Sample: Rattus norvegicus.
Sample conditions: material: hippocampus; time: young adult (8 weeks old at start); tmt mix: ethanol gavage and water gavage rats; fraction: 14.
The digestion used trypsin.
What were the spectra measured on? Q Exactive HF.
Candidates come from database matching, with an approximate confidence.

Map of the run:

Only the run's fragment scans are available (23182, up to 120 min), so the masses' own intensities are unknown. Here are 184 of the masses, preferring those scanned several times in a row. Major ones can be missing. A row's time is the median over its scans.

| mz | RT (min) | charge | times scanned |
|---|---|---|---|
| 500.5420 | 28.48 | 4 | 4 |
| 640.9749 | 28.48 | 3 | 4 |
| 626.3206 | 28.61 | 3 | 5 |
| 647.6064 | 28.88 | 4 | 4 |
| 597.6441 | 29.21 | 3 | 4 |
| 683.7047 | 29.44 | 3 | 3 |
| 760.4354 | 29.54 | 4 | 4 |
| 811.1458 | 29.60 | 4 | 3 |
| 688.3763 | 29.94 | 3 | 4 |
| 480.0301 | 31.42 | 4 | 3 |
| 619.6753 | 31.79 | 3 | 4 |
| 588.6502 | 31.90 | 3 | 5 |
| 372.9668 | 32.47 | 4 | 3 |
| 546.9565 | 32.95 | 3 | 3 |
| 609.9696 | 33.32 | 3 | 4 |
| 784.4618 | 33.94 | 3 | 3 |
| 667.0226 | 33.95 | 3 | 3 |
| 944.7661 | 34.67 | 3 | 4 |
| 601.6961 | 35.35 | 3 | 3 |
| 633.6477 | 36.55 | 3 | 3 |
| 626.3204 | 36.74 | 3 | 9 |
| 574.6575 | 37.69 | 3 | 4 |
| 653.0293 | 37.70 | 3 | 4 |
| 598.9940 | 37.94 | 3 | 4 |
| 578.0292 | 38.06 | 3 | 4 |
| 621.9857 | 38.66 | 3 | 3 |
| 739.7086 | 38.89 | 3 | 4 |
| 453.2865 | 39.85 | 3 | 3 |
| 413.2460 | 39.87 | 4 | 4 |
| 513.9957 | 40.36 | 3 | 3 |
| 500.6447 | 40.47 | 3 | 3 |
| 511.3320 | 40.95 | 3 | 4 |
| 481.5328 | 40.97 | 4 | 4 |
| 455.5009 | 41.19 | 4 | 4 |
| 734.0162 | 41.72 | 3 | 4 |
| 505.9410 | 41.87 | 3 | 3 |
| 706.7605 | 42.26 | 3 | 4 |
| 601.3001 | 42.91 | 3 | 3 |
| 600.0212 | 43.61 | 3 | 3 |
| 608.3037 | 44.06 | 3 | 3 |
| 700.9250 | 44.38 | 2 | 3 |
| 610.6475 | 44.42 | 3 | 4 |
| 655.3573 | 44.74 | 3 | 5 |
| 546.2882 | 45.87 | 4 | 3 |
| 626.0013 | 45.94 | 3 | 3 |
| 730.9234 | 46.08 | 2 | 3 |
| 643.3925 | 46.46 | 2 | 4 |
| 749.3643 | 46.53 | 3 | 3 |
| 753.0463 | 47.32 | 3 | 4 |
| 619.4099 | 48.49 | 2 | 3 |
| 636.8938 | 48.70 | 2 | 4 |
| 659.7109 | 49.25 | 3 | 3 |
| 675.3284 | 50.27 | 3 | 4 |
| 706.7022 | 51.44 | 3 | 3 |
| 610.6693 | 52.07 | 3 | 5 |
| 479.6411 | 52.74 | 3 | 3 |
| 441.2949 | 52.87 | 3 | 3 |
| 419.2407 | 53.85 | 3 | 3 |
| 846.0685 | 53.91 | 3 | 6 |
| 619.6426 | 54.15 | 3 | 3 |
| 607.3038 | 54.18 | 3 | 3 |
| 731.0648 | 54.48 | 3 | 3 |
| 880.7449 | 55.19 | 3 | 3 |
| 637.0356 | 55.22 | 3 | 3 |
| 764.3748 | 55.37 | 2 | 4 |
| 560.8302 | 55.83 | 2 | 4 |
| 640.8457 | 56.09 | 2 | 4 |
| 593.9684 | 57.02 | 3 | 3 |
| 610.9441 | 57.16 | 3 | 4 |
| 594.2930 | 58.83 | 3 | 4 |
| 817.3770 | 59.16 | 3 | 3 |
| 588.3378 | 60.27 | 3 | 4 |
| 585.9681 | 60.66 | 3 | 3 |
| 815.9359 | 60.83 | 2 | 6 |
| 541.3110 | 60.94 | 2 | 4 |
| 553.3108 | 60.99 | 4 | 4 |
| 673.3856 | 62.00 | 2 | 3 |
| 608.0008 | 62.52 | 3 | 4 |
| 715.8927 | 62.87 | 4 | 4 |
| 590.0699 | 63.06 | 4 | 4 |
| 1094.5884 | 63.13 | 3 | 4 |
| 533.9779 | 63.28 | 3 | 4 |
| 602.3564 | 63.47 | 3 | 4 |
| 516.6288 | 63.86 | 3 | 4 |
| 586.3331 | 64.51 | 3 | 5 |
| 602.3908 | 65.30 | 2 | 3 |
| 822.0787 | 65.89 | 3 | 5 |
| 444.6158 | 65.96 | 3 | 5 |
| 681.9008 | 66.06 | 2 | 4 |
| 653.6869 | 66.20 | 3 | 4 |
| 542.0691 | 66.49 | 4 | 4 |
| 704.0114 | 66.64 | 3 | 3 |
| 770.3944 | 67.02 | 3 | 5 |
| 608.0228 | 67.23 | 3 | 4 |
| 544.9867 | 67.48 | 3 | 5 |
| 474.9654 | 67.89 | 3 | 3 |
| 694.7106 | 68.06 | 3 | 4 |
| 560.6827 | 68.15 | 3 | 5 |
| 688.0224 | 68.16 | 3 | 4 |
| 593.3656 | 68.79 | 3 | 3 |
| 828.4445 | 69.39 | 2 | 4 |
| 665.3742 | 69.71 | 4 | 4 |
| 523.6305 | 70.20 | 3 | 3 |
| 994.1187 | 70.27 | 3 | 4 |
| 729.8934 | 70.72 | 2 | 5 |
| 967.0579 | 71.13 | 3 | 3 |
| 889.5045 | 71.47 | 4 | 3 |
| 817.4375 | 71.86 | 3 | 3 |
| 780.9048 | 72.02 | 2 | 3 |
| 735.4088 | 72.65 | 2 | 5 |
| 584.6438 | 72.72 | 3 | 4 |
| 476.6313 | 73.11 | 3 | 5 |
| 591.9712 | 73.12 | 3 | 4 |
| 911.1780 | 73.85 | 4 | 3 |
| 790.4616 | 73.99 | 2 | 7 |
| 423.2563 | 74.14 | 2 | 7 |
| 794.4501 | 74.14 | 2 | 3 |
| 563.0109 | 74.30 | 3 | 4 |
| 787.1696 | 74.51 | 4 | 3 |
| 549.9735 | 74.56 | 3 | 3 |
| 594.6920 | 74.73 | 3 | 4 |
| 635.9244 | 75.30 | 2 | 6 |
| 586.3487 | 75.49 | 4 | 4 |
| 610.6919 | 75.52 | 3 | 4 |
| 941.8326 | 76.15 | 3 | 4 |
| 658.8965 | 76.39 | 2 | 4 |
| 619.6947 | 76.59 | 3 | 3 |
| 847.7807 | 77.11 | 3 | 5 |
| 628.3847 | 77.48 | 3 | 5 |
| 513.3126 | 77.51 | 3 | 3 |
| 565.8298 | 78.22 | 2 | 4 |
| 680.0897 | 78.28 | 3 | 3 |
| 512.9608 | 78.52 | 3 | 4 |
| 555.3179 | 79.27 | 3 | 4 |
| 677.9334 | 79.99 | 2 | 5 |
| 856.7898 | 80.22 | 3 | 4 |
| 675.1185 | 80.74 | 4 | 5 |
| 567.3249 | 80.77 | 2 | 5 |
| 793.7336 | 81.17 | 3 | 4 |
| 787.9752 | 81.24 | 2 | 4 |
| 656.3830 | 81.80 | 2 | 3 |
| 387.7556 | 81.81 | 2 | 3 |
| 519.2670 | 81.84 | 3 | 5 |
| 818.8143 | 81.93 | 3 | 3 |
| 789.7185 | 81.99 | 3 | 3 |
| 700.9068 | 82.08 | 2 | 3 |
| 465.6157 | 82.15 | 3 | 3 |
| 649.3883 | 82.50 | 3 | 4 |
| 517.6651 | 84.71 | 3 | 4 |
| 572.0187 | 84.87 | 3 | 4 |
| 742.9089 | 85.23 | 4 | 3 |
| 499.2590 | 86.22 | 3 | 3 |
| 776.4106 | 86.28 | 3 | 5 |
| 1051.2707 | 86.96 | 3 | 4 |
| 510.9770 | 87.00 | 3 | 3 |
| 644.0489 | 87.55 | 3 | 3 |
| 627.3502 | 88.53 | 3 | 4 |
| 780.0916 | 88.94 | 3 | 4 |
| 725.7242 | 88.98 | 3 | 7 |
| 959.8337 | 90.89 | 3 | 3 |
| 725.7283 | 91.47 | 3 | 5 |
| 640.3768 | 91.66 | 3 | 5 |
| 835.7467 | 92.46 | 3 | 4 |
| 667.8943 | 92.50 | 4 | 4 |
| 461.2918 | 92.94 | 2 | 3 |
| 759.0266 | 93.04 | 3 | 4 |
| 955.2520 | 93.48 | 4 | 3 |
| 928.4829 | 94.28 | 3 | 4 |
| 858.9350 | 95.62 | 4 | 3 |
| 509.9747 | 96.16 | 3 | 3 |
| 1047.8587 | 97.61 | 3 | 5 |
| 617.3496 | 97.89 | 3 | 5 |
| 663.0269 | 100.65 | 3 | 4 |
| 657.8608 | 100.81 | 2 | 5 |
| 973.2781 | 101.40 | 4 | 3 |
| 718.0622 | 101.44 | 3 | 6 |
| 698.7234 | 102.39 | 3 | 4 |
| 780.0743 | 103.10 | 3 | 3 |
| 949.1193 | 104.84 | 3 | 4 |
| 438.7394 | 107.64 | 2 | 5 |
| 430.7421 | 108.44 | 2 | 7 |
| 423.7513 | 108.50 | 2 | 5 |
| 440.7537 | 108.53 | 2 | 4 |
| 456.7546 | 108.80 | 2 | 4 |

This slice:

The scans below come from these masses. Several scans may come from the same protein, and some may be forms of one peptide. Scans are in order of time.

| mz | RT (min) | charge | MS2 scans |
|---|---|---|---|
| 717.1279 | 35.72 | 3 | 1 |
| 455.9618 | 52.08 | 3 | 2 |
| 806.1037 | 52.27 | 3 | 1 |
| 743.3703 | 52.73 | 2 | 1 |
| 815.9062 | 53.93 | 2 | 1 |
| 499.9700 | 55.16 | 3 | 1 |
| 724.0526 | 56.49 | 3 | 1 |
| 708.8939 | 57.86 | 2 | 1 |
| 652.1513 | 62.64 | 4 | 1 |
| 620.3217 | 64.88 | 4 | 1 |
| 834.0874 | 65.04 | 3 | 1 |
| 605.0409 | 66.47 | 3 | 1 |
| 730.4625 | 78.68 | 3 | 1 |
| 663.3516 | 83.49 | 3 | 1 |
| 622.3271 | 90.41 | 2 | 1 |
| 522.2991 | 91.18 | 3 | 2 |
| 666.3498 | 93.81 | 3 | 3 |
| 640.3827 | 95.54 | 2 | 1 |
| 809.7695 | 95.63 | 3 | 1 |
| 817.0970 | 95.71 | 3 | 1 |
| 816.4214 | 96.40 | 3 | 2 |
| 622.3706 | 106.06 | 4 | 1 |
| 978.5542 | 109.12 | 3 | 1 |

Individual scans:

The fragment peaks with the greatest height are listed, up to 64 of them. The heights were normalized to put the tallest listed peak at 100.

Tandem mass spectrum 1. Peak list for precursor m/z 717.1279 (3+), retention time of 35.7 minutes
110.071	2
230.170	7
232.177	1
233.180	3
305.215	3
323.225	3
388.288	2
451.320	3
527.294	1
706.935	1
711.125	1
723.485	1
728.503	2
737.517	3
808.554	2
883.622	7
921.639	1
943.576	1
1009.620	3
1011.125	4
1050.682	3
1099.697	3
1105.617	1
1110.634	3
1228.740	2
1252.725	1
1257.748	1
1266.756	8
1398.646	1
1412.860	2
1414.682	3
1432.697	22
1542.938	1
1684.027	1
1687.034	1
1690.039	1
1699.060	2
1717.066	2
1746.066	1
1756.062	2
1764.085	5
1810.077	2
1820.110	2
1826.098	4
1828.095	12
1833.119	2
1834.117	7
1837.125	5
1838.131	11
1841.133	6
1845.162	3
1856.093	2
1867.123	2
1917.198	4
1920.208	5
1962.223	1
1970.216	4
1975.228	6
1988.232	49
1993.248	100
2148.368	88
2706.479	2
Peak annotations: b6 at 1266.756 | y2 at 883.622 | b1 at 737.517 | whole tag at 305.215 | y1 at 451.320 | y4 at 1099.697 | b4 at 1050.682 | y7 at 1412.860 | b7 at 1699.060 | y5 at 1228.740 | b2 at 808.554 | b3 at 921.639 | prec-H2O^3 at 711.125 | y7^2 at 706.935
Assignment: (tmtpro)-K(tmtpro)ALETDK(tmtpro)K(tmtpro) (prob. 90%)
Protein: Exocyst complex component 3 (Exoc3, Q62825)

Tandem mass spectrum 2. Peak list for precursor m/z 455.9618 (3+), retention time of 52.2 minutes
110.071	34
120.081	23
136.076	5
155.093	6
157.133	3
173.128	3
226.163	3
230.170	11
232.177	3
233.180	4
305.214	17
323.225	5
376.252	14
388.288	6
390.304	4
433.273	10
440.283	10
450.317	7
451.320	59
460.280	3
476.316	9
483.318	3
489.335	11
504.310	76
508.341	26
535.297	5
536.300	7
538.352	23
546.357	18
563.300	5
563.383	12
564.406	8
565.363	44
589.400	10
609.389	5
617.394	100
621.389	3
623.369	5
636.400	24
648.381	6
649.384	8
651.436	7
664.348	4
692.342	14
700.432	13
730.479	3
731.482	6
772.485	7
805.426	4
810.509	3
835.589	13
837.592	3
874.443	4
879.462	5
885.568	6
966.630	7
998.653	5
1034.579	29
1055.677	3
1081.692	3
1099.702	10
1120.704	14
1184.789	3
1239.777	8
Peak annotations: b4 at 617.394 | b3 at 504.310 | y1 at 451.320 | y3 at 636.400 | whole tag at 305.214 | b1 at 376.252 | a4 at 589.400 | b2 at 433.273 | a3 at 476.316 | b5 at 730.479 | y1^2 at 226.163
Assignment: (tmtpro)-AGAILGQK(tmtpro) (prob. 95%)
Protein: B-cell scaffold protein with ankyrin repeats 1 (Bank1, Q6TUE0)

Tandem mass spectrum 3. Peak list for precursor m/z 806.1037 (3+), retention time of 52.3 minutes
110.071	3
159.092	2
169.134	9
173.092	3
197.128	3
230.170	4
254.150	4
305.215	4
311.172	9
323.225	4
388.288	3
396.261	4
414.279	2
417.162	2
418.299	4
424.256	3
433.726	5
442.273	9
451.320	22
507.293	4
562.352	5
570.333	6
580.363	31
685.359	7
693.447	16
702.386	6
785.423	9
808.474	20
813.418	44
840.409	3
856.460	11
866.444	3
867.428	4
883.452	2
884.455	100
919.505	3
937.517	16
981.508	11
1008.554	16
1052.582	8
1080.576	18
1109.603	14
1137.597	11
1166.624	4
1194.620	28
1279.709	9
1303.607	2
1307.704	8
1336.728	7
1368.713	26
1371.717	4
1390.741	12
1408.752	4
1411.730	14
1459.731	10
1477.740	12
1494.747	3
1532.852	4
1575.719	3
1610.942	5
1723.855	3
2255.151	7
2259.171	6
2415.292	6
Peak annotations: b5 at 884.455 | b4 at 813.418 | y2 at 580.363 | b9 at 1194.620 | y1 at 451.320 | y4 at 808.474 | b7 at 1080.576 | y3 at 693.447 | y5 at 937.517 | y6 at 1008.554 | y7 at 1109.603 | b11-H2O at 1390.741 | a5 at 856.460 | b6 at 981.508 | b8 at 1137.597 | a4 at 785.423 | y9 at 1279.709 | internal-PV-CO at 169.134 | internal-PVGG at 311.172 | b1 at 442.273 | b10 at 1307.704 | a7 at 1052.582 | b3 at 685.359 | y10 at 1336.728 | b2 at 570.333 | b5-H2O^2 at 433.726 | y2-H2O at 562.352 | internal-PVG at 254.150 | b5-NH3 at 867.428 | y12 at 1532.852 | whole tag at 305.215 | a9 at 1166.624 | b11 at 1408.752 | b14 at 1723.855 | internal-PV at 197.128 | y5-H2O at 919.505 | internal-TA at 173.092 | internal-PVGGL at 424.256 | b5-H2O at 866.444 | immonium H at 110.071 | internal-TAED at 417.162 | a1 at 414.279
Assignment: (tmtpro)-HQDQAPVGGLTAEDIEK(tmtpro) (prob. 99%)
Protein: Atypical kinase COQ8A, mitochondrial (Coq8a, Q5BJQ0)

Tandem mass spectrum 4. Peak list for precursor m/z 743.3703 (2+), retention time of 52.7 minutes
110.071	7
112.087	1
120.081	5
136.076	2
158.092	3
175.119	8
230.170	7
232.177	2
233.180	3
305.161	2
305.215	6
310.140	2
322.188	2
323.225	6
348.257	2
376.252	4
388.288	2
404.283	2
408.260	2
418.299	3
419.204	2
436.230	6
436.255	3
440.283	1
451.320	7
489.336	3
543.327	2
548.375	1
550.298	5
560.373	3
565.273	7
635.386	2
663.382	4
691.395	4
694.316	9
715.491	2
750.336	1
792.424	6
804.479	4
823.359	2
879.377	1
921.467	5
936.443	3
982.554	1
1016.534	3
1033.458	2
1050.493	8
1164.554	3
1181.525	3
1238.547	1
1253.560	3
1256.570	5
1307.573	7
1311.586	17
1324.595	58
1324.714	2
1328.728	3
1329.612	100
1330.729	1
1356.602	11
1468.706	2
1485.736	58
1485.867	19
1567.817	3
Peak annotations: prec at 1485.736 | y5 at 694.316 | y1 at 175.119 | y4 at 565.273 | whole tag at 305.215 | y3 at 436.230 | b4 at 792.424 | b5 at 921.467 | immonium F at 120.081 | b2 at 550.298 | b3 at 663.382 | b1 at 436.255 | b7 at 1164.554 | y1-NH3 at 158.092 | y7 at 936.443 | y3-NH3 at 419.204 | y2-NH3 at 305.161 | y6 at 823.359 | y8-NH3 at 1033.458 | a3 at 635.386 | y2 at 322.188 | a1 at 408.260 | immonium R-NH3 at 112.087
Assignment: (tmtpro)-MNIEEENFR (prob. 99%)
Protein: Zinc finger CCCH domain-containing protein 14 (Zc3h14, Q7TMD5)

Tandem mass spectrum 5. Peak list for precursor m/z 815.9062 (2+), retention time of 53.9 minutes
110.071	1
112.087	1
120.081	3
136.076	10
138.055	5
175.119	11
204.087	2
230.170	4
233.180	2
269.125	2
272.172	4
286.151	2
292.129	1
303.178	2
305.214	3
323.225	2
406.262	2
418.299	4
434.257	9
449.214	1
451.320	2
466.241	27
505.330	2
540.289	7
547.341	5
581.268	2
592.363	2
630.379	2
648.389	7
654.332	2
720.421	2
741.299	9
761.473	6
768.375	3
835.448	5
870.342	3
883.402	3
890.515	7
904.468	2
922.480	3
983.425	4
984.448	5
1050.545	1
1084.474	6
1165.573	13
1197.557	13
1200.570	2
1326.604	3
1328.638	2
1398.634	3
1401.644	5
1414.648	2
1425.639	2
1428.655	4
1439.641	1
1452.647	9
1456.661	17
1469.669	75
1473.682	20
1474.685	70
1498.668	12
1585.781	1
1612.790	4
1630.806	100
Peak annotations: prec at 1630.806 | y3 at 466.241 | y9 at 1197.557 | b7 at 1165.573 | y1 at 175.119 | immonium Y at 136.076 | b1 at 434.257 | y5 at 741.299 | b5 at 890.515 | b3 at 648.389 | y8 at 1084.474 | b4 at 761.473 | b2 at 547.341 | y7 at 983.425 | whole tag at 305.214 | y6 at 870.342 | y2-NH3 at 286.151 | b8 at 1328.638 | a1 at 406.262 | b3-H2O at 630.379 | y4 at 581.268 | y2 at 303.178 | y3-NH3 at 449.214 | immonium R-NH3 at 112.087 | b6 at 1050.545
Assignment: (tmtpro)-ELTLEC(cam)DYQR (prob. 99%)
Protein: Atypical kinase COQ8A, mitochondrial (Coq8a, Q5BJQ0)

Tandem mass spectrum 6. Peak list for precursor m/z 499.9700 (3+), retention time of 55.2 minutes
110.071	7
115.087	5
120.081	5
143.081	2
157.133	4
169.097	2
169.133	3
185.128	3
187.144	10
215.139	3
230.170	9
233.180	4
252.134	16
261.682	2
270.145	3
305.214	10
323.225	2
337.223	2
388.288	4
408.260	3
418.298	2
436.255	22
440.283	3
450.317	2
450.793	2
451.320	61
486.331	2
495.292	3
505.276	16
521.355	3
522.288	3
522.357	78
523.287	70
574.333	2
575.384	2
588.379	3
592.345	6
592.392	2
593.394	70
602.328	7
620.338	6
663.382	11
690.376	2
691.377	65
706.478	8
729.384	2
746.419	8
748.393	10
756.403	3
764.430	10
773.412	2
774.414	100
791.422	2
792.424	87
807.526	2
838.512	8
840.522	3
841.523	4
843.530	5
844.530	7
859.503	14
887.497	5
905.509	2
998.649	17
Peak annotations: b5-H2O at 774.414 | b5 at 792.424 | y2 at 522.357 | y3 at 593.394 | b2 at 523.287 | b4 at 691.377 | y1 at 451.320 | b1 at 436.255 | b2-H2O at 505.276 | internal-PAT-H2O at 252.134 | a4 at 663.382 | internal-TI-CO at 187.144 | a5 at 764.430 | whole tag at 305.214 | y4 at 706.478 | b3-H2O at 602.328 | a3 at 592.345 | b3 at 620.338 | internal-AA-CO at 115.087 | b6-H2O at 887.497 | internal-IA-CO at 157.133 | internal-IA at 185.128 | a2 at 495.292 | internal-TI at 215.139 | internal-PAT at 270.145 | a1 at 408.260 | internal-AA at 143.081 | b6 at 905.509 | y5 at 807.526 | y3-H2O at 575.384 | internal-PA at 169.097 | y2^2 at 261.682
Assignment: (tmtpro)-MSPATIAAK(tmtpro) (prob. 99%)
Protein: MTSS I-BAR domain containing 2 (Mtss2, D4A3S6)

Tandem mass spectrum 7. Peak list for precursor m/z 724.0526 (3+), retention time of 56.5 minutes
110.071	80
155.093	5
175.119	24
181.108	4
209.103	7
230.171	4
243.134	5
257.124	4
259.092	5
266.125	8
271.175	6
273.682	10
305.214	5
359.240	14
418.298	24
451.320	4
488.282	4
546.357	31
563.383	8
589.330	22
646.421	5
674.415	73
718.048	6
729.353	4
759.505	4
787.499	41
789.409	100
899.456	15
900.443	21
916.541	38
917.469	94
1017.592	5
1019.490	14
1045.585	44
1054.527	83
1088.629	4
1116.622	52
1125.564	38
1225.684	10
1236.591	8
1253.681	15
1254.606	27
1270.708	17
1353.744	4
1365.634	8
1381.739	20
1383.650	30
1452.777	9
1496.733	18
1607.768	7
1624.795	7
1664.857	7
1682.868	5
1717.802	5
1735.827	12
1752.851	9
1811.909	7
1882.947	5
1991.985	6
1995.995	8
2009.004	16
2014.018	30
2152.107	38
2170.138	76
Peak annotations: y7 at 789.409 | y8 at 917.469 | y9 at 1054.527 | immonium H at 110.071 | prec at 2170.138 | b3 at 674.415 | b7 at 1116.622 | b6 at 1045.585 | b4 at 787.499 | y10 at 1125.564 | b5 at 916.541 | b2 at 546.357 | y12 at 1383.650 | y11 at 1254.606 | y1 at 175.119 | b1 at 418.298 | y5 at 589.330 | y8-NH3 at 900.443 | b9 at 1381.739 | y13 at 1496.733 | b8 at 1253.681 | y8-H2O at 899.456 | y3 at 359.240 | y15-NH3 at 1735.827 | a8 at 1225.684 | b10 at 1452.777 | y15 at 1752.851 | y12-H2O at 1365.634 | y11-H2O at 1236.591 | internal-HQ at 266.125 | internal-AH at 209.103 | y14-NH3 at 1607.768 | y14 at 1624.795 | b13 at 1811.909 | b12-H2O at 1664.857 | y2-NH3 at 271.175 | prec-H2O^3 at 718.048 | b12 at 1682.868 | a6 at 1017.592 | b14 at 1882.947 | internal-LE at 243.134 | a3 at 646.421 | whole tag at 305.214 | internal-EE at 259.092 | a4 at 759.505 | a9 at 1353.744 | y4 at 488.282 | internal-AH-CO at 181.108 | a7 at 1088.629 | internal-QQ at 257.124
Assignment: (tmtpro)-LQQLEEAHQAETEALR (prob. 99%)
Protein: Nuclear mitotic apparatus protein 1 (Numa1, F1LW91)

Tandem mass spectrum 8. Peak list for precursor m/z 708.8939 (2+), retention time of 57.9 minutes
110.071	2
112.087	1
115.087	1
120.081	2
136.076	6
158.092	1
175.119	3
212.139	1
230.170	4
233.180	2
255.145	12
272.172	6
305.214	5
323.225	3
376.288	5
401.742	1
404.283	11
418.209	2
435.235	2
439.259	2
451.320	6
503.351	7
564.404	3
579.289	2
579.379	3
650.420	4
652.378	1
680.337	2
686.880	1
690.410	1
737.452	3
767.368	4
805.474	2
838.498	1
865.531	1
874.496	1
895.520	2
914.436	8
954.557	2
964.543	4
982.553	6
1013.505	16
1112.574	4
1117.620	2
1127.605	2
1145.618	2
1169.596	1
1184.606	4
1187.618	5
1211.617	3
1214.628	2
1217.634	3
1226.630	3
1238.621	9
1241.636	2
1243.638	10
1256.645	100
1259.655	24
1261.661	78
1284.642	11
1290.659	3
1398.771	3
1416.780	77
Peak annotations: prec at 1416.780 | y9 at 1013.505 | y2-NH3 at 255.145 | b1 at 404.283 | y8 at 914.436 | b2 at 503.351 | b7 at 982.553 | immonium Y at 136.076 | y2 at 272.172 | a1 at 376.288 | whole tag at 305.214 | b3 at 650.420 | y7 at 767.368 | b7-H2O at 964.543 | y1 at 175.119 | b4 at 737.452 | y5 at 579.289 | immonium F at 120.081 | b8-H2O at 1127.605 | y3 at 435.235 | b6 at 895.520 | y3-NH3 at 418.209 | b8 at 1145.618 | a8 at 1117.620 | a7 at 954.557 | y6 at 680.337 | immonium R-NH3 at 112.087 | b5 at 838.498 | y1-NH3 at 158.092
Assignment: (tmtpro)-VVFSTGSYPR (prob. 99%)
Protein: Gamma-aminobutyric acid receptor subunit beta-2 (Gabrb2, P63138)

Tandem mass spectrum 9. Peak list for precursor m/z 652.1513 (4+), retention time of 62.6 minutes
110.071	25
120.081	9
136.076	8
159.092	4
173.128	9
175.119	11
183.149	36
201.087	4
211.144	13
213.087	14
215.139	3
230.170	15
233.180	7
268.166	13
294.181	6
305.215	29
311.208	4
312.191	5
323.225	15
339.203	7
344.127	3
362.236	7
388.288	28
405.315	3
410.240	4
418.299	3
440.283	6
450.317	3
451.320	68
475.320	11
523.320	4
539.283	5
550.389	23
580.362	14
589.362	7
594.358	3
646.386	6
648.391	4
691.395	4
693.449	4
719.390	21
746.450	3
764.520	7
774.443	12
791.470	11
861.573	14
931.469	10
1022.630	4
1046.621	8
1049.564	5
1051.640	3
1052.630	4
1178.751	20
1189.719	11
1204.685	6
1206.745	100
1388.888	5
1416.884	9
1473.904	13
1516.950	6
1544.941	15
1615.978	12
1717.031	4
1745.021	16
Peak annotations: b6 at 1206.745 | y1 at 451.320 | internal-PL-CO at 183.149 | whole tag at 305.215 | y2 at 550.389 | a6 at 1178.751 | b12 at 1745.021 | b10 at 1544.941 | y5 at 861.573 | internal-PLG at 268.166 | internal-PL at 211.144 | b9 at 1473.904 | b5 at 774.443 | b11 at 1615.978 | y9 at 1189.719 | b2 at 475.320 | b8 at 1416.884 | b3 at 589.362 | y4 at 764.520 | b1 at 362.236 | internal-PLGA at 339.203 | internal-PIT-H2O at 294.181 | b4 at 646.386 | a10 at 1516.950 | internal-PLGAAE at 539.283 | internal-PIT at 312.191 | a8 at 1388.888 | internal-AE at 201.087 | internal-PLGAA at 410.240 | a12 at 1717.031 | internal-IT at 215.139 | a5 at 746.450
Assignment: (tmtpro)-GLNGQK(tmtpro)PLGAAEPITVK(tmtpro) (prob. 99%)
Protein: a variant or close relative of ELAV-like protein 4 (Elavl4, O09032)

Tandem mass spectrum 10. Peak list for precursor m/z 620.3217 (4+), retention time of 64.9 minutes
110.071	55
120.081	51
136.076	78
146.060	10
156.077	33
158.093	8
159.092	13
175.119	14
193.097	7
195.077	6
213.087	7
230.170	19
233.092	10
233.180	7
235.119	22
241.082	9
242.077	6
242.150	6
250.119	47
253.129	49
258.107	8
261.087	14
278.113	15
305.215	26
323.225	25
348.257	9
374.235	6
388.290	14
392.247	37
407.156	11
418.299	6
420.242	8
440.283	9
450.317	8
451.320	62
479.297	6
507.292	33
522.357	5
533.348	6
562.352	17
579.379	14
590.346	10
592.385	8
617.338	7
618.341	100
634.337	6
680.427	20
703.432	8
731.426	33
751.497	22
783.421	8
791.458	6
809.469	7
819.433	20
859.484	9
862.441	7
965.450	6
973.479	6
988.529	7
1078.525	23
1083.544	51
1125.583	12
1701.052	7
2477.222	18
Peak annotations: b3 at 618.341 | immonium Y at 136.076 | y1 at 451.320 | immonium F at 120.081 | b1 at 392.247 | b4 at 731.426 | whole tag at 305.215 | y3 at 680.427 | y2-NH3 at 562.352 | y2 at 579.379 | a3 at 590.346 | b5 at 859.484 | a4 at 703.432 | b6 at 988.529 | y4 at 809.469 | y4-H2O at 791.458
Assignment: (tmtpro)-SPELQEEFGYNAETQK(tmtpro) (prob. 99%)
Protein: Arfaptin-2 (Arfip2, Q6AY65)

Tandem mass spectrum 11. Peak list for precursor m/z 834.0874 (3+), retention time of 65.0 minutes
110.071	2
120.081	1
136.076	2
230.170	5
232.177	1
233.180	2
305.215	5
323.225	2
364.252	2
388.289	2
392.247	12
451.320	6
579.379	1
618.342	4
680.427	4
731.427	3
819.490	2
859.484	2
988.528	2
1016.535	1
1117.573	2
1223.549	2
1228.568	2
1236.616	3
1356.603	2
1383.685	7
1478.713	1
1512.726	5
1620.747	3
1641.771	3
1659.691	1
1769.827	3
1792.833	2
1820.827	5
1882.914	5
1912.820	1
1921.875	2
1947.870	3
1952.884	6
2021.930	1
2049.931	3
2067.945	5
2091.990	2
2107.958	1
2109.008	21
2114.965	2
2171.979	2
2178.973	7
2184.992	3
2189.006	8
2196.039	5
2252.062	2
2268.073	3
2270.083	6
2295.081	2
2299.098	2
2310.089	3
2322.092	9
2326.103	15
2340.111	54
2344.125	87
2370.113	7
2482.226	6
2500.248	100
Peak annotations: nothing assigned
Assignment: no reliable match

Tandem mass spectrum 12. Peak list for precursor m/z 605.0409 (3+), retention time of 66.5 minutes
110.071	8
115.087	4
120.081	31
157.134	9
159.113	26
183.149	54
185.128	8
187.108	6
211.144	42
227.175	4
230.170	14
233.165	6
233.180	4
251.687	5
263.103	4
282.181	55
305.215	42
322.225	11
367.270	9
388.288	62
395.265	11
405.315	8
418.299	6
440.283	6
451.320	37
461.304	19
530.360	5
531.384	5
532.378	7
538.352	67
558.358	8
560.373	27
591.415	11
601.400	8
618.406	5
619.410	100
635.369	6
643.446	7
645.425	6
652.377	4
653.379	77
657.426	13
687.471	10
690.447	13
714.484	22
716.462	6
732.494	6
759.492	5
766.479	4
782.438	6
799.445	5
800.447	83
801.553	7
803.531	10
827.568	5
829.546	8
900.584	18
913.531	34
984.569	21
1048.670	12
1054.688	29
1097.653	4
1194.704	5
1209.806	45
Peak annotations: b3 at 619.410 | y4 at 800.447 | y3 at 653.379 | y2 at 538.352 | internal-PLA at 282.181 | internal-PL-CO at 183.149 | internal-PL at 211.144 | whole tag at 305.215 | y1 at 451.320 | y5 at 913.531 | immonium F at 120.081 | a2 at 159.113 | internal-K(tmtpro)PLA at 714.484 | y6 at 984.569 | b6 at 900.584 | a3 at 591.415 | internal-PLAL at 395.265 | internal-LA-CO at 157.134 | internal-LA at 185.128 | b5 at 829.546 | b3-H2O at 601.400 | internal-VK(tmtpro) at 532.378 | internal-K(tmtpro)PL at 643.446 | a5 at 801.553 | b2 at 187.108 | y3-H2O at 635.369 | y4-H2O at 782.438 | b4 at 716.462 | y8 at 1194.704 | internal-K(tmtpro)P at 530.360 | internal-FD at 263.103 | y7 at 1097.653
Assignment: SVK(tmtpro)PLALFDSK(tmtpro) (prob. 99%)
Protein: Rab3 GTPase-activating protein non-catalytic subunit (Rab3gap2, Q5U1Z0)

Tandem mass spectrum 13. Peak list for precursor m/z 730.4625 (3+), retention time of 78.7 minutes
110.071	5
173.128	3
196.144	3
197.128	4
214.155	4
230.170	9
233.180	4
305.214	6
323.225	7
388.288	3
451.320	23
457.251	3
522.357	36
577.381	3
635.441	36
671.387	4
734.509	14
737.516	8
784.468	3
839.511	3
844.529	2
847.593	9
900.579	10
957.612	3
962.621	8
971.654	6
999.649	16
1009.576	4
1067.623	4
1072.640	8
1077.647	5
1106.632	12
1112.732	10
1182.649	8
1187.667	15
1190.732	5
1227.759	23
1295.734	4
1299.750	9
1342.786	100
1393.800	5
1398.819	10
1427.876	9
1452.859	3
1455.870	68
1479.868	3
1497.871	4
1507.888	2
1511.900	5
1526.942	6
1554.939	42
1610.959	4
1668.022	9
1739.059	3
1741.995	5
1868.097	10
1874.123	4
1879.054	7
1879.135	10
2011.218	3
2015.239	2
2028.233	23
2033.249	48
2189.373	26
Peak annotations: b6 at 1342.786 | b7 at 1455.870 | b8 at 1554.939 | y2 at 522.357 | y3 at 635.441 | prec at 2189.373 | y1 at 451.320 | b5 at 1227.759 | b3 at 999.649 | y4 at 734.509 | b4 at 1112.732 | b2 at 900.579 | b9 at 1668.022 | a7 at 1427.876 | y5 at 847.593 | b1 at 737.516 | y6 at 962.621 | whole tag at 305.214 | a8 at 1526.942 | a3 at 971.654 | y7 at 1077.647 | y8 at 1190.732 | y10 at 1452.859 | b10 at 1739.059
Assignment: (tmtpro)-K(tmtpro)YVLDDLVIAK(tmtpro) (prob. 99%)
Protein: Exocyst complex component 3 (Exoc3, Q62825)

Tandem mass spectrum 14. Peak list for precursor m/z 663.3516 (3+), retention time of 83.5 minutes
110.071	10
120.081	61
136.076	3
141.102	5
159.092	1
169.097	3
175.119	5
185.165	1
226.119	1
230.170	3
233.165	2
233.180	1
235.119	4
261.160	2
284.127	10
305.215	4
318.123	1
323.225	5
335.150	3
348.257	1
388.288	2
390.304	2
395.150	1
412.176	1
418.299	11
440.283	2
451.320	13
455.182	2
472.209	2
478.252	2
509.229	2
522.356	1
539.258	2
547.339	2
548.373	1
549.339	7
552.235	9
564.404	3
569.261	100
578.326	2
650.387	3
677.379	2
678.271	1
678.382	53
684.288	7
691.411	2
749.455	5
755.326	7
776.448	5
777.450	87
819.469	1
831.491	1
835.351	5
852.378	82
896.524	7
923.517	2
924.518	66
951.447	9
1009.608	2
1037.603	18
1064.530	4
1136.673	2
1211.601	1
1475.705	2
Peak annotations: y4 at 569.261 | b4 at 777.450 | y7 at 852.378 | b5 at 924.518 | immonium F at 120.081 | b3 at 678.382 | b6 at 1037.603 | b1 at 418.299 | immonium H at 110.071 | y4-NH3 at 552.235 | y8 at 951.447 | b2 at 549.339 | y5 at 684.288 | y6 at 755.326 | a5 at 896.524 | y1 at 175.119 | internal-PA-CO at 141.102 | a4 at 749.455 | y7-NH3 at 835.351 | internal-PH at 235.119 | whole tag at 305.215 | y9 at 1064.530 | internal-PA at 169.097 | a3 at 650.387 | y2 at 335.150 | internal-FL-CO at 233.165 | y3 at 472.209 | a1 at 390.304 | a6 at 1009.608 | b7 at 1136.673 | internal-FL at 261.160 | y3-NH3 at 455.182 | y2-NH3 at 318.123 | y10 at 1211.601 | internal-PADPHC(cam) at 678.271 | internal-PHC(cam) at 395.150
Assignment: (tmtpro)-IMEVFLVPADPHC(cam)R (prob. 99%)
Protein: Ubiquitin carboxyl-terminal hydrolase 4 (Usp4, B2GUZ1)

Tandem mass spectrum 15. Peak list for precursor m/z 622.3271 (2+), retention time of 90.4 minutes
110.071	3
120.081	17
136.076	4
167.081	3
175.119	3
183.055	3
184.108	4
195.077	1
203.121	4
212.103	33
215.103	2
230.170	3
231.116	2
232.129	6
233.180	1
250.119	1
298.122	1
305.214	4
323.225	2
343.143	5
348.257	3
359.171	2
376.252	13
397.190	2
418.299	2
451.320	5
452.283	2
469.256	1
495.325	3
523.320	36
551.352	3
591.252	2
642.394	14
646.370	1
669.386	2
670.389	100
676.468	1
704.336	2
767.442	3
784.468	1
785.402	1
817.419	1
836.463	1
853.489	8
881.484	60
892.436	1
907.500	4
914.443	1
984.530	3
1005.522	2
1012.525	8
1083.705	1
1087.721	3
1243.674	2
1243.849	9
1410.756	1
Peak annotations: b3 at 670.389 | b5 at 881.484 | b2 at 523.320 | internal-PN at 212.103 | immonium F at 120.081 | a3 at 642.394 | b1 at 376.252 | b6 at 1012.525 | a5 at 853.489 | y2 at 232.129 | internal-PNM at 343.143 | internal-PN-CO at 184.108 | whole tag at 305.214 | internal-MV-CO at 203.121 | a6 at 984.530 | a2 at 495.325 | b4 at 767.442 | a1 at 348.257 | y2-NH3 at 215.103 | internal-FPN at 359.171 | internal-MV at 231.116
Assignment: (tmtpro)-AFFPNMVN (prob. 98%)
Protein: Protein-arginine deiminase type-2 (Padi2, P20717) (or a close relative)

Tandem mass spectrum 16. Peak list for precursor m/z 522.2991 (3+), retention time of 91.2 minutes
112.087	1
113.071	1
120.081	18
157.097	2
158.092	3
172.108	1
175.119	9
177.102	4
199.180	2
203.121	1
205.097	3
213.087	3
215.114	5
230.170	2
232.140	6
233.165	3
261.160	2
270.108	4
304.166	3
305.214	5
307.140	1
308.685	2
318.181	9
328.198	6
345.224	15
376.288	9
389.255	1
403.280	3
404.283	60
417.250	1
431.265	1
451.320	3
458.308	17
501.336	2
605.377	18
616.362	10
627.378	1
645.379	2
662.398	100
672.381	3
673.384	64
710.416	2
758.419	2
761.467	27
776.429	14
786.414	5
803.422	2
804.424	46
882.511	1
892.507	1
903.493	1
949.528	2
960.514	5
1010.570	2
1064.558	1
Peak annotations: y6 at 662.398 | b4 at 673.384 | b1 at 404.283 | b5 at 804.424 | y7 at 761.467 | y5 at 605.377 | immonium F at 120.081 | y4 at 458.308 | y3 at 345.224 | a5 at 776.429 | b3 at 616.362 | a1 at 376.288 | internal-GFI at 318.181 | y1 at 175.119 | y2 at 232.140 | y3-NH3 at 328.198 | b5-H2O at 786.414 | b7 at 960.514 | whole tag at 305.214 | y2-NH3 at 215.114 | internal-GF-CO at 177.102 | internal-PDG at 270.108 | internal-FI-CO at 233.165 | internal-PD at 213.087 | internal-GF at 205.097 | y1-NH3 at 158.092 | internal-VGF at 304.166 | internal-FI at 261.160 | y9 at 949.528 | internal-VG at 157.097 | b2 at 501.336 | y8 at 892.507 | b6 at 903.493 | y10 at 1064.558 | immonium R-NH3 at 112.087 | internal-GFII at 431.265 | internal-VGFI at 417.250
Assignment: (tmtpro)-VPDGMVGFIIGR (prob. 99%)
Protein: Far upstream element-binding protein 1 (Fubp1, Q32PX7)

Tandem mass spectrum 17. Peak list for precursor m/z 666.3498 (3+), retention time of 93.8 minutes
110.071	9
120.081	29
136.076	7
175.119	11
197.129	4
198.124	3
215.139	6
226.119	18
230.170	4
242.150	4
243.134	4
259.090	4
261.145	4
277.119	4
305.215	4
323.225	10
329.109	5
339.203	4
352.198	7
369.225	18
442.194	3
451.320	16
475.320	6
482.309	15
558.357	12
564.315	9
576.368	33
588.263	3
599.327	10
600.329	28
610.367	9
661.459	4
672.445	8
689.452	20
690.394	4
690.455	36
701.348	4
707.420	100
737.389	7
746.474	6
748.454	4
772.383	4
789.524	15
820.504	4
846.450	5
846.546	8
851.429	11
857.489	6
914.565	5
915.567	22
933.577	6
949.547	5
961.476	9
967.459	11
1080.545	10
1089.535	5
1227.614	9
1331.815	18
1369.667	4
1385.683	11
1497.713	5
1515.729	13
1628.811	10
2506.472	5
Peak annotations: y6 at 707.420 | immonium F at 120.081 | y3 at 369.225 | y4 at 482.309 | b14 at 1515.729 | y1 at 175.119 | b15 at 1628.811 | y5 at 610.367 | y3-NH3 at 352.198 | b14-H2O at 1497.713 | b4-H2O at 329.109 | y8 at 949.547 | y7 at 820.504 | internal-IPQ at 339.203 | b13-H2O at 1369.667 | b8 at 772.383 | y6-NH3 at 690.394 | b7 at 701.348 | b5-H2O at 442.194 | b6 at 588.263
Assignment: DGSSIQIAFEEIPQLPPR (prob. 99%)
Protein: C2CD2-like (C2cd2l, F7EUW3)

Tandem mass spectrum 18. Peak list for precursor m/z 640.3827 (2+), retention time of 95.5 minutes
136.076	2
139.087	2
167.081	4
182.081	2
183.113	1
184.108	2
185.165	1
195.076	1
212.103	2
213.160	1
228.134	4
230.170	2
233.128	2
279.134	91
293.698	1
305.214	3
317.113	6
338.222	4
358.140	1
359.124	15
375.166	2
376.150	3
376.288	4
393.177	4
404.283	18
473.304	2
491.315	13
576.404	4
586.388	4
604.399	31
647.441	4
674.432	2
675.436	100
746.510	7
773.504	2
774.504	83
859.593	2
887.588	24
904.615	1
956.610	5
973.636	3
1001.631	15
Peak annotations: b4 at 675.436 | y2 at 279.134 | b5 at 774.504 | b3 at 604.399 | b6 at 887.588 | b1 at 404.283 | b7 at 1001.631 | b2 at 491.315 | a5 at 746.510 | b3-H2O at 586.388 | a3 at 576.404 | a1 at 376.288 | a4 at 647.441 | internal-LN at 228.134 | y3 at 393.177 | y3-NH3 at 376.150 | a7 at 973.636 | whole tag at 305.214 | y3-H2O at 375.166 | y1 at 182.081 | a6 at 859.593 | b2-H2O at 473.304 | internal-NP-CO at 184.108 | internal-NP at 212.103 | immonium Y at 136.076 | internal-VL-CO at 185.165 | internal-VL at 213.160
Assignment: (tmtpro)-VSLAVLNPY (prob. 99%)
Protein: ATP synthase peripheral stalk subunit OSCP, mitochondrial (Atp5po, Q06647)

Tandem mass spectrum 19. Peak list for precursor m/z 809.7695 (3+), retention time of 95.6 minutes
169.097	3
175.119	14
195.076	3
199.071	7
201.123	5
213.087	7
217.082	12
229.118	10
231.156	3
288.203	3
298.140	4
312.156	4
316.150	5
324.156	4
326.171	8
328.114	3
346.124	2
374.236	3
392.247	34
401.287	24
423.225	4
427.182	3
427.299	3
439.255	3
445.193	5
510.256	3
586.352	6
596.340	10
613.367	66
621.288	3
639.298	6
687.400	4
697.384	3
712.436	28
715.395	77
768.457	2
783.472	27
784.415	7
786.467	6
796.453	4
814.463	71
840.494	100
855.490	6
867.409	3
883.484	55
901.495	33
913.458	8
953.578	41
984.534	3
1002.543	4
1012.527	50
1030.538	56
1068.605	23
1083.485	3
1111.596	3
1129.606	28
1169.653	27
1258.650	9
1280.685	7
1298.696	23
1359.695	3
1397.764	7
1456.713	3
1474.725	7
Peak annotations: y8 at 840.494 | b4 at 715.395 | b5 at 814.463 | y5 at 613.367 | b7 at 1030.538 | b6-H2O at 883.484 | b7-H2O at 1012.527 | y9 at 953.578 | b1 at 392.247 | b6 at 901.495 | b8 at 1129.606 | y6 at 712.436 | y7 at 783.472 | y11 at 1169.653 | y3 at 401.287 | y10 at 1068.605 | y12 at 1298.696 | y1 at 175.119 | internal-SE at 217.082 | internal-EV at 229.118 | y5-NH3 at 596.340 | b9 at 1258.650 | internal-PEV at 326.171 | y12-H2O at 1280.685 | b11 at 1474.725 | internal-PD at 213.087 | internal-SE-H2O at 199.071 | y13 at 1397.764 | a5 at 786.467 | b3 at 586.352 | internal-PPEVSE at 639.298 | internal-EVSE at 445.193 | internal-EV-CO at 201.123 | internal-EVS at 316.150 | b5-H2O at 796.453 | a7 at 1002.543 | internal-PPEV at 423.225 | internal-PPE at 324.156 | internal-VPD at 312.156 | internal-EVS-H2O at 298.140 | a4 at 687.400 | internal-ETD-H2O at 328.114 | b11-H2O at 1456.713 | internal-PPEVS at 510.256 | b8-H2O at 1111.596 | b4-H2O at 697.384 | b10 at 1359.695 | y2 at 288.203 | internal-PDLL at 439.255 | internal-ETD at 346.124
Assignment: (tmtpro)-SPPEVSEVETDLGAVPDLLR (prob. 99%)
Protein: Rab3 GTPase-activating protein non-catalytic subunit (Rab3gap2, Q5U1Z0)

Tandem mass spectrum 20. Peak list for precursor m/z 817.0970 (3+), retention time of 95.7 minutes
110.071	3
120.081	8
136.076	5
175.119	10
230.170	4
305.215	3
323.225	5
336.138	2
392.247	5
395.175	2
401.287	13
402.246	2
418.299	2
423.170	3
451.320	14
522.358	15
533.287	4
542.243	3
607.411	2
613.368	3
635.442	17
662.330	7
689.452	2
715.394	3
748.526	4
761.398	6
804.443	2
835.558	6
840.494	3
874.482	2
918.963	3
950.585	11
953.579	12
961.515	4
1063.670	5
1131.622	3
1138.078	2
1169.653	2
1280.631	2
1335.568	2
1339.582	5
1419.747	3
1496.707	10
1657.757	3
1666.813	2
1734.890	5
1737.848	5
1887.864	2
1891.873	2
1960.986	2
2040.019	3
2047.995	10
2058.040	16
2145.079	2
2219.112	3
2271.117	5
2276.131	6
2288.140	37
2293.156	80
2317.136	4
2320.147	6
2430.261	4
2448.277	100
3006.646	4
Compared with scan 19, the neutral mass is about 21.98 Da heavier. Recurring here: scan 19's b1, b4, y1, y3, y5, y8, y9 and y11. Shifted by that mass: that scan's b9 to 1280.631, b11 to 1496.707, y13 to 1419.747.
Peak annotations: y19 at 2058.040 | y3 at 401.287 | y9 at 953.579 | y1 at 175.119 | b11 at 1496.707 | b1 at 392.247 | y16 at 1734.890 | b14 at 1737.848 | y8 at 840.494 | whole tag at 305.215 | y5 at 613.368 | y13 at 1419.747 | b4 at 715.394 | y19-H2O at 2040.019 | y11 at 1169.653 | b13 at 1666.813 | b9 at 1280.631 | y18 at 1960.986
Assignment: (tmtpro)-SPPEVSEVETDLGAVPDLLR + a sodium ion in place of a proton (+21.982 Da) (site open) (prob. 90%)
Protein: Rab3 GTPase-activating protein non-catalytic subunit (Rab3gap2, Q5U1Z0)

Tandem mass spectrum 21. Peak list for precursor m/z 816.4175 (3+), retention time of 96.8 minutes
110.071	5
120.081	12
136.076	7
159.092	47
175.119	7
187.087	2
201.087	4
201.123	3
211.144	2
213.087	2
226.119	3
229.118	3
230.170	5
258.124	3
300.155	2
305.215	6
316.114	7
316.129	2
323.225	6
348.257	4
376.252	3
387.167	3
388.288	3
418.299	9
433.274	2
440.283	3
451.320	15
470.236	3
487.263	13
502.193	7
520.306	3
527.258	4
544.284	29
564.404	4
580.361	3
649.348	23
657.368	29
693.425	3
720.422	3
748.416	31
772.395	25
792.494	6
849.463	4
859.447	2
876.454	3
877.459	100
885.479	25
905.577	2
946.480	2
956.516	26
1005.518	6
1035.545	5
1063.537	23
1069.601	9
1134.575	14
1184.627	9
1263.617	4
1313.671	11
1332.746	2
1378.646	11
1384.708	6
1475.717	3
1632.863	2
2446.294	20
Peak annotations: b6 at 877.459 | immonium W at 159.092 | b5 at 748.416 | y5 at 544.284 | y6 at 657.368 | y9 at 956.516 | y8 at 885.479 | y7 at 772.395 | b7 at 1063.537 | b4 at 649.348 | b8 at 1134.575 | y4 at 487.263 | y12 at 1313.671 | b10 at 1378.646 | y11 at 1184.627 | y10 at 1069.601 | internal-WAED at 502.193 | y1 at 175.119 | internal-AED at 316.114 | y13 at 1384.708 | whole tag at 305.215 | a7 at 1035.545 | y5-NH3 at 527.258 | internal-AE at 201.087 | a1 at 348.257 | a6 at 849.463 | b9 at 1263.617 | b1 at 376.252 | y4-NH3 at 470.236 | internal-WA at 258.124 | internal-PQ at 226.119 | internal-EV at 229.118 | internal-EWA at 387.167 | b3 at 520.306 | internal-EV-CO at 201.123 | a5 at 720.422 | b2 at 433.274 | internal-EW at 316.129 | b6-H2O at 859.447 | internal-DLA at 300.155
Assignment: (tmtpro)-AGSEVEWAEDLALDLGPQSR (prob. 99%)
Protein: C2CD2-like (C2cd2l, F7EUW3)

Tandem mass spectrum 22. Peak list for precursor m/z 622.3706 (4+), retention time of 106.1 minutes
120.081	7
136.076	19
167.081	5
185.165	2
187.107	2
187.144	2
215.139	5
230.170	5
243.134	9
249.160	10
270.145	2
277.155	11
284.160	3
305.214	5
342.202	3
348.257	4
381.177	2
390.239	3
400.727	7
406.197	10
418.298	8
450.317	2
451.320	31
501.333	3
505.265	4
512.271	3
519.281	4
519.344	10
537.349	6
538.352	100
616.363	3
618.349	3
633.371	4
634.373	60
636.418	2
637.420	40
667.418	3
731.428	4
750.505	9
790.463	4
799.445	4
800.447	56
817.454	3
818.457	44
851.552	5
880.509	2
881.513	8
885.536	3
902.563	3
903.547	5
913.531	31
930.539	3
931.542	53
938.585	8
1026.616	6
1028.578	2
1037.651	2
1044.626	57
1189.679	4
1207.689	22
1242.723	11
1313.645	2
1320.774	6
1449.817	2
Peak annotations: y2 at 538.352 | b3 at 634.373 | b7 at 1044.626 | b5-H2O at 800.447 | b6 at 931.542 | b5 at 818.457 | y3 at 637.420 | y1 at 451.320 | b6-H2O at 913.531 | b8 at 1207.689 | immonium Y at 136.076 | internal-LY at 277.155 | internal-LY-CO at 249.160 | internal-YLE at 406.197 | b2 at 519.344 | y4 at 750.505 | internal-LE at 243.134 | b1 at 418.298 | y6 at 938.585 | b7-H2O at 1026.616 | b9 at 1320.774 | a6 at 903.547 | whole tag at 305.214 | internal-TL at 215.139 | y5 at 851.552 | b4 at 731.428 | internal-LYLE at 519.281 | b8-H2O at 1189.679 | internal-YLEV at 505.265 | a5 at 790.463 | internal-LEV at 342.202 | b3-H2O at 616.363 | internal-LLY at 390.239 | b2-H2O at 501.333 | internal-TL-CO at 187.144 | y7 at 1037.651 | internal-VS at 187.107 | b10 at 1449.817
Assignment: (tmtpro)-LTDPSLLYLEVSTLVSK(tmtpro) (prob. 99%)
Protein: Exocyst complex component 3 (Exoc3, Q62825)

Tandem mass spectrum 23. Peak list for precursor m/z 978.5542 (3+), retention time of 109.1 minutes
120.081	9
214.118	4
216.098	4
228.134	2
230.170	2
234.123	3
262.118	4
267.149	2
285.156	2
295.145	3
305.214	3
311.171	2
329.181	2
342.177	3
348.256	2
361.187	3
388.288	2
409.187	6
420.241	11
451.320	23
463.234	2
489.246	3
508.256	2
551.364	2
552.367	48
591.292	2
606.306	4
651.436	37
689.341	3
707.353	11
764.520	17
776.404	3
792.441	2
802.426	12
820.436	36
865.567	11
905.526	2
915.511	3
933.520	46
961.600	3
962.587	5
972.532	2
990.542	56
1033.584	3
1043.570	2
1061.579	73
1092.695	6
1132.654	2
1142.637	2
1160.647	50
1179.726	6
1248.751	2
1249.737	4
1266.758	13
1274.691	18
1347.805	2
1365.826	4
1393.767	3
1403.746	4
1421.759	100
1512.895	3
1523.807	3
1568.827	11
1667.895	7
Peak annotations: b11 at 1421.759 | b8 at 1061.579 | b7 at 990.542 | b9 at 1160.647 | y2 at 552.367 | b6 at 933.520 | y3 at 651.436 | b5 at 820.436 | y1 at 451.320 | b10 at 1274.691 | y4 at 764.520 | y9 at 1266.758 | b5-H2O at 802.426 | b4 at 707.353 | b12 at 1568.827 | y5 at 865.567 | b1 at 420.241 | immonium F at 120.081 | b13 at 1667.895 | y7 at 1092.695 | y8 at 1179.726 | internal-NFF at 409.187 | y6-NH3 at 962.587 | y10 at 1365.826 | b3 at 606.306 | internal-NF at 262.118 | b11-H2O at 1403.746 | internal-NT at 216.098 | internal-VN at 214.118 | y9-NH3 at 1249.737 | b6-H2O at 915.511 | internal-NF-CO at 234.123 | b4-H2O at 689.341 | a11 at 1393.767 | y6-H2O at 961.600 | internal-GAVN at 342.177 | a8 at 1033.584 | internal-FF at 295.145 | whole tag at 305.214 | y11 at 1512.895 | internal-VNF at 361.187 | a9 at 1132.654 | b8-H2O at 1043.570 | a5 at 792.441 | internal-VNFF at 508.256 | internal-INT at 329.181 | y10-H2O at 1347.805 | internal-FF-CO at 267.149 | b9-H2O at 1142.637 | internal-IN at 228.134 | internal-INT-H2O at 311.171 | a6 at 905.526 | internal-AVN at 285.156 | y9-H2O at 1248.751
Assignment: (tmtpro)-N(deam)GETLLGAVNFFVSSINTLVTK(tmtpro) (prob. 99%)
Protein: Arfaptin-2 (Arfip2, Q6AY65)

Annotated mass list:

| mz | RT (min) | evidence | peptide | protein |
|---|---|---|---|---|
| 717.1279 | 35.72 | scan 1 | (tmtpro)-K(tmtpro)ALETDK(tmtpro)K(tmtpro) | Exoc3 |
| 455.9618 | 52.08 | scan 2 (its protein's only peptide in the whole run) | (tmtpro)-AGAILGQK(tmtpro) | Bank1 (rests on one peptide) |
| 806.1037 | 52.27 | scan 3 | (tmtpro)-HQDQAPVGGLTAEDIEK(tmtpro) | Coq8a |
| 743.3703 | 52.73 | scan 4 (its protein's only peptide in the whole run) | (tmtpro)-MNIEEENFR | Zc3h14 (rests on one peptide) |
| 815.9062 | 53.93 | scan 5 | (tmtpro)-ELTLEC(cam)DYQR | Coq8a |
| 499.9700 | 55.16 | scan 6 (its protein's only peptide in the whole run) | (tmtpro)-MSPATIAAK(tmtpro) | Mtss2 (rests on one peptide) |
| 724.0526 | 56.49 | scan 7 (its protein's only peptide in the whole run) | (tmtpro)-LQQLEEAHQAETEALR | Numa1 (rests on one peptide) |
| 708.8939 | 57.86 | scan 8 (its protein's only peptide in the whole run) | (tmtpro)-VVFSTGSYPR | Gabrb2 (rests on one peptide) |
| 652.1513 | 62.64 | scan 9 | (tmtpro)-GLNGQK(tmtpro)PLGAAEPITVK(tmtpro) | a variant or close relative of Elavl4 |
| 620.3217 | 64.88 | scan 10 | (tmtpro)-SPELQEEFGYNAETQK(tmtpro) | Arfip2 |
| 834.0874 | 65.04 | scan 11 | not assigned | - |
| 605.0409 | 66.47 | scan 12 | SVK(tmtpro)PLALFDSK(tmtpro) | Rab3gap2 |
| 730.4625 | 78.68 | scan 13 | (tmtpro)-K(tmtpro)YVLDDLVIAK(tmtpro) | Exoc3 |
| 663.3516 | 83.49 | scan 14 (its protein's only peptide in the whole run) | (tmtpro)-IMEVFLVPADPHC(cam)R | Usp4 (rests on one peptide) |
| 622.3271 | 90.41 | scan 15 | (tmtpro)-AFFPNMVN | Padi2 (or a close relative) |
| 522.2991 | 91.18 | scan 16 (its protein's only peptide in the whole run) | (tmtpro)-VPDGMVGFIIGR | Fubp1 (rests on one peptide) |
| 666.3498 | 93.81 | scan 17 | DGSSIQIAFEEIPQLPPR | C2cd2l |
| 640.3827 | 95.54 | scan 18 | (tmtpro)-VSLAVLNPY | Atp5po |
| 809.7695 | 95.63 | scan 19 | (tmtpro)-SPPEVSEVETDLGAVPDLLR | Rab3gap2 |
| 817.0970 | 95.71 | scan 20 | (tmtpro)-SPPEVSEVETDLGAVPDLLR with a sodium ion in place of a proton (+21.982 Da); the site is not settled | Rab3gap2 |
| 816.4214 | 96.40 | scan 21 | (tmtpro)-AGSEVEWAEDLALDLGPQSR | C2cd2l |
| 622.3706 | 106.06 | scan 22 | (tmtpro)-LTDPSLLYLEVSTLVSK(tmtpro) | Exoc3 |
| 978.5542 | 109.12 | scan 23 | (tmtpro)-N(deam)GETLLGAVNFFVSSINTLVTK(tmtpro) | Arfip2 |

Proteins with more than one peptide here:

- Scans 1, 13 and 22: 3 peptides of Exocyst complex component 3 (Exoc3, Q62825). These scans cover residues 294-304, 407-414 and 678-694 of its 755 residues.
- Scans 3 and 5: 2 peptides of Atypical kinase COQ8A, mitochondrial (Coq8a, Q5BJQ0). These scans cover residues 165-181 and 402-411 of its 649 residues.
- Scans 10 and 23: 2 peptides of Arfaptin-2 (Arfip2, Q6AY65). These scans cover residues 175-190 and 195-216 of its 341 residues.
- Scans 12, 19 and 20: 2 peptides of Rab3 GTPase-activating protein non-catalytic subunit (Rab3gap2, Q5U1Z0). These scans cover residues 976-995 and 1173-1183 of its 1386 residues.
- Scans 17 and 21: 2 peptides of C2CD2-like (C2cd2l, F7EUW3). These scans cover residues 117-134 and 328-347 of its 708 residues.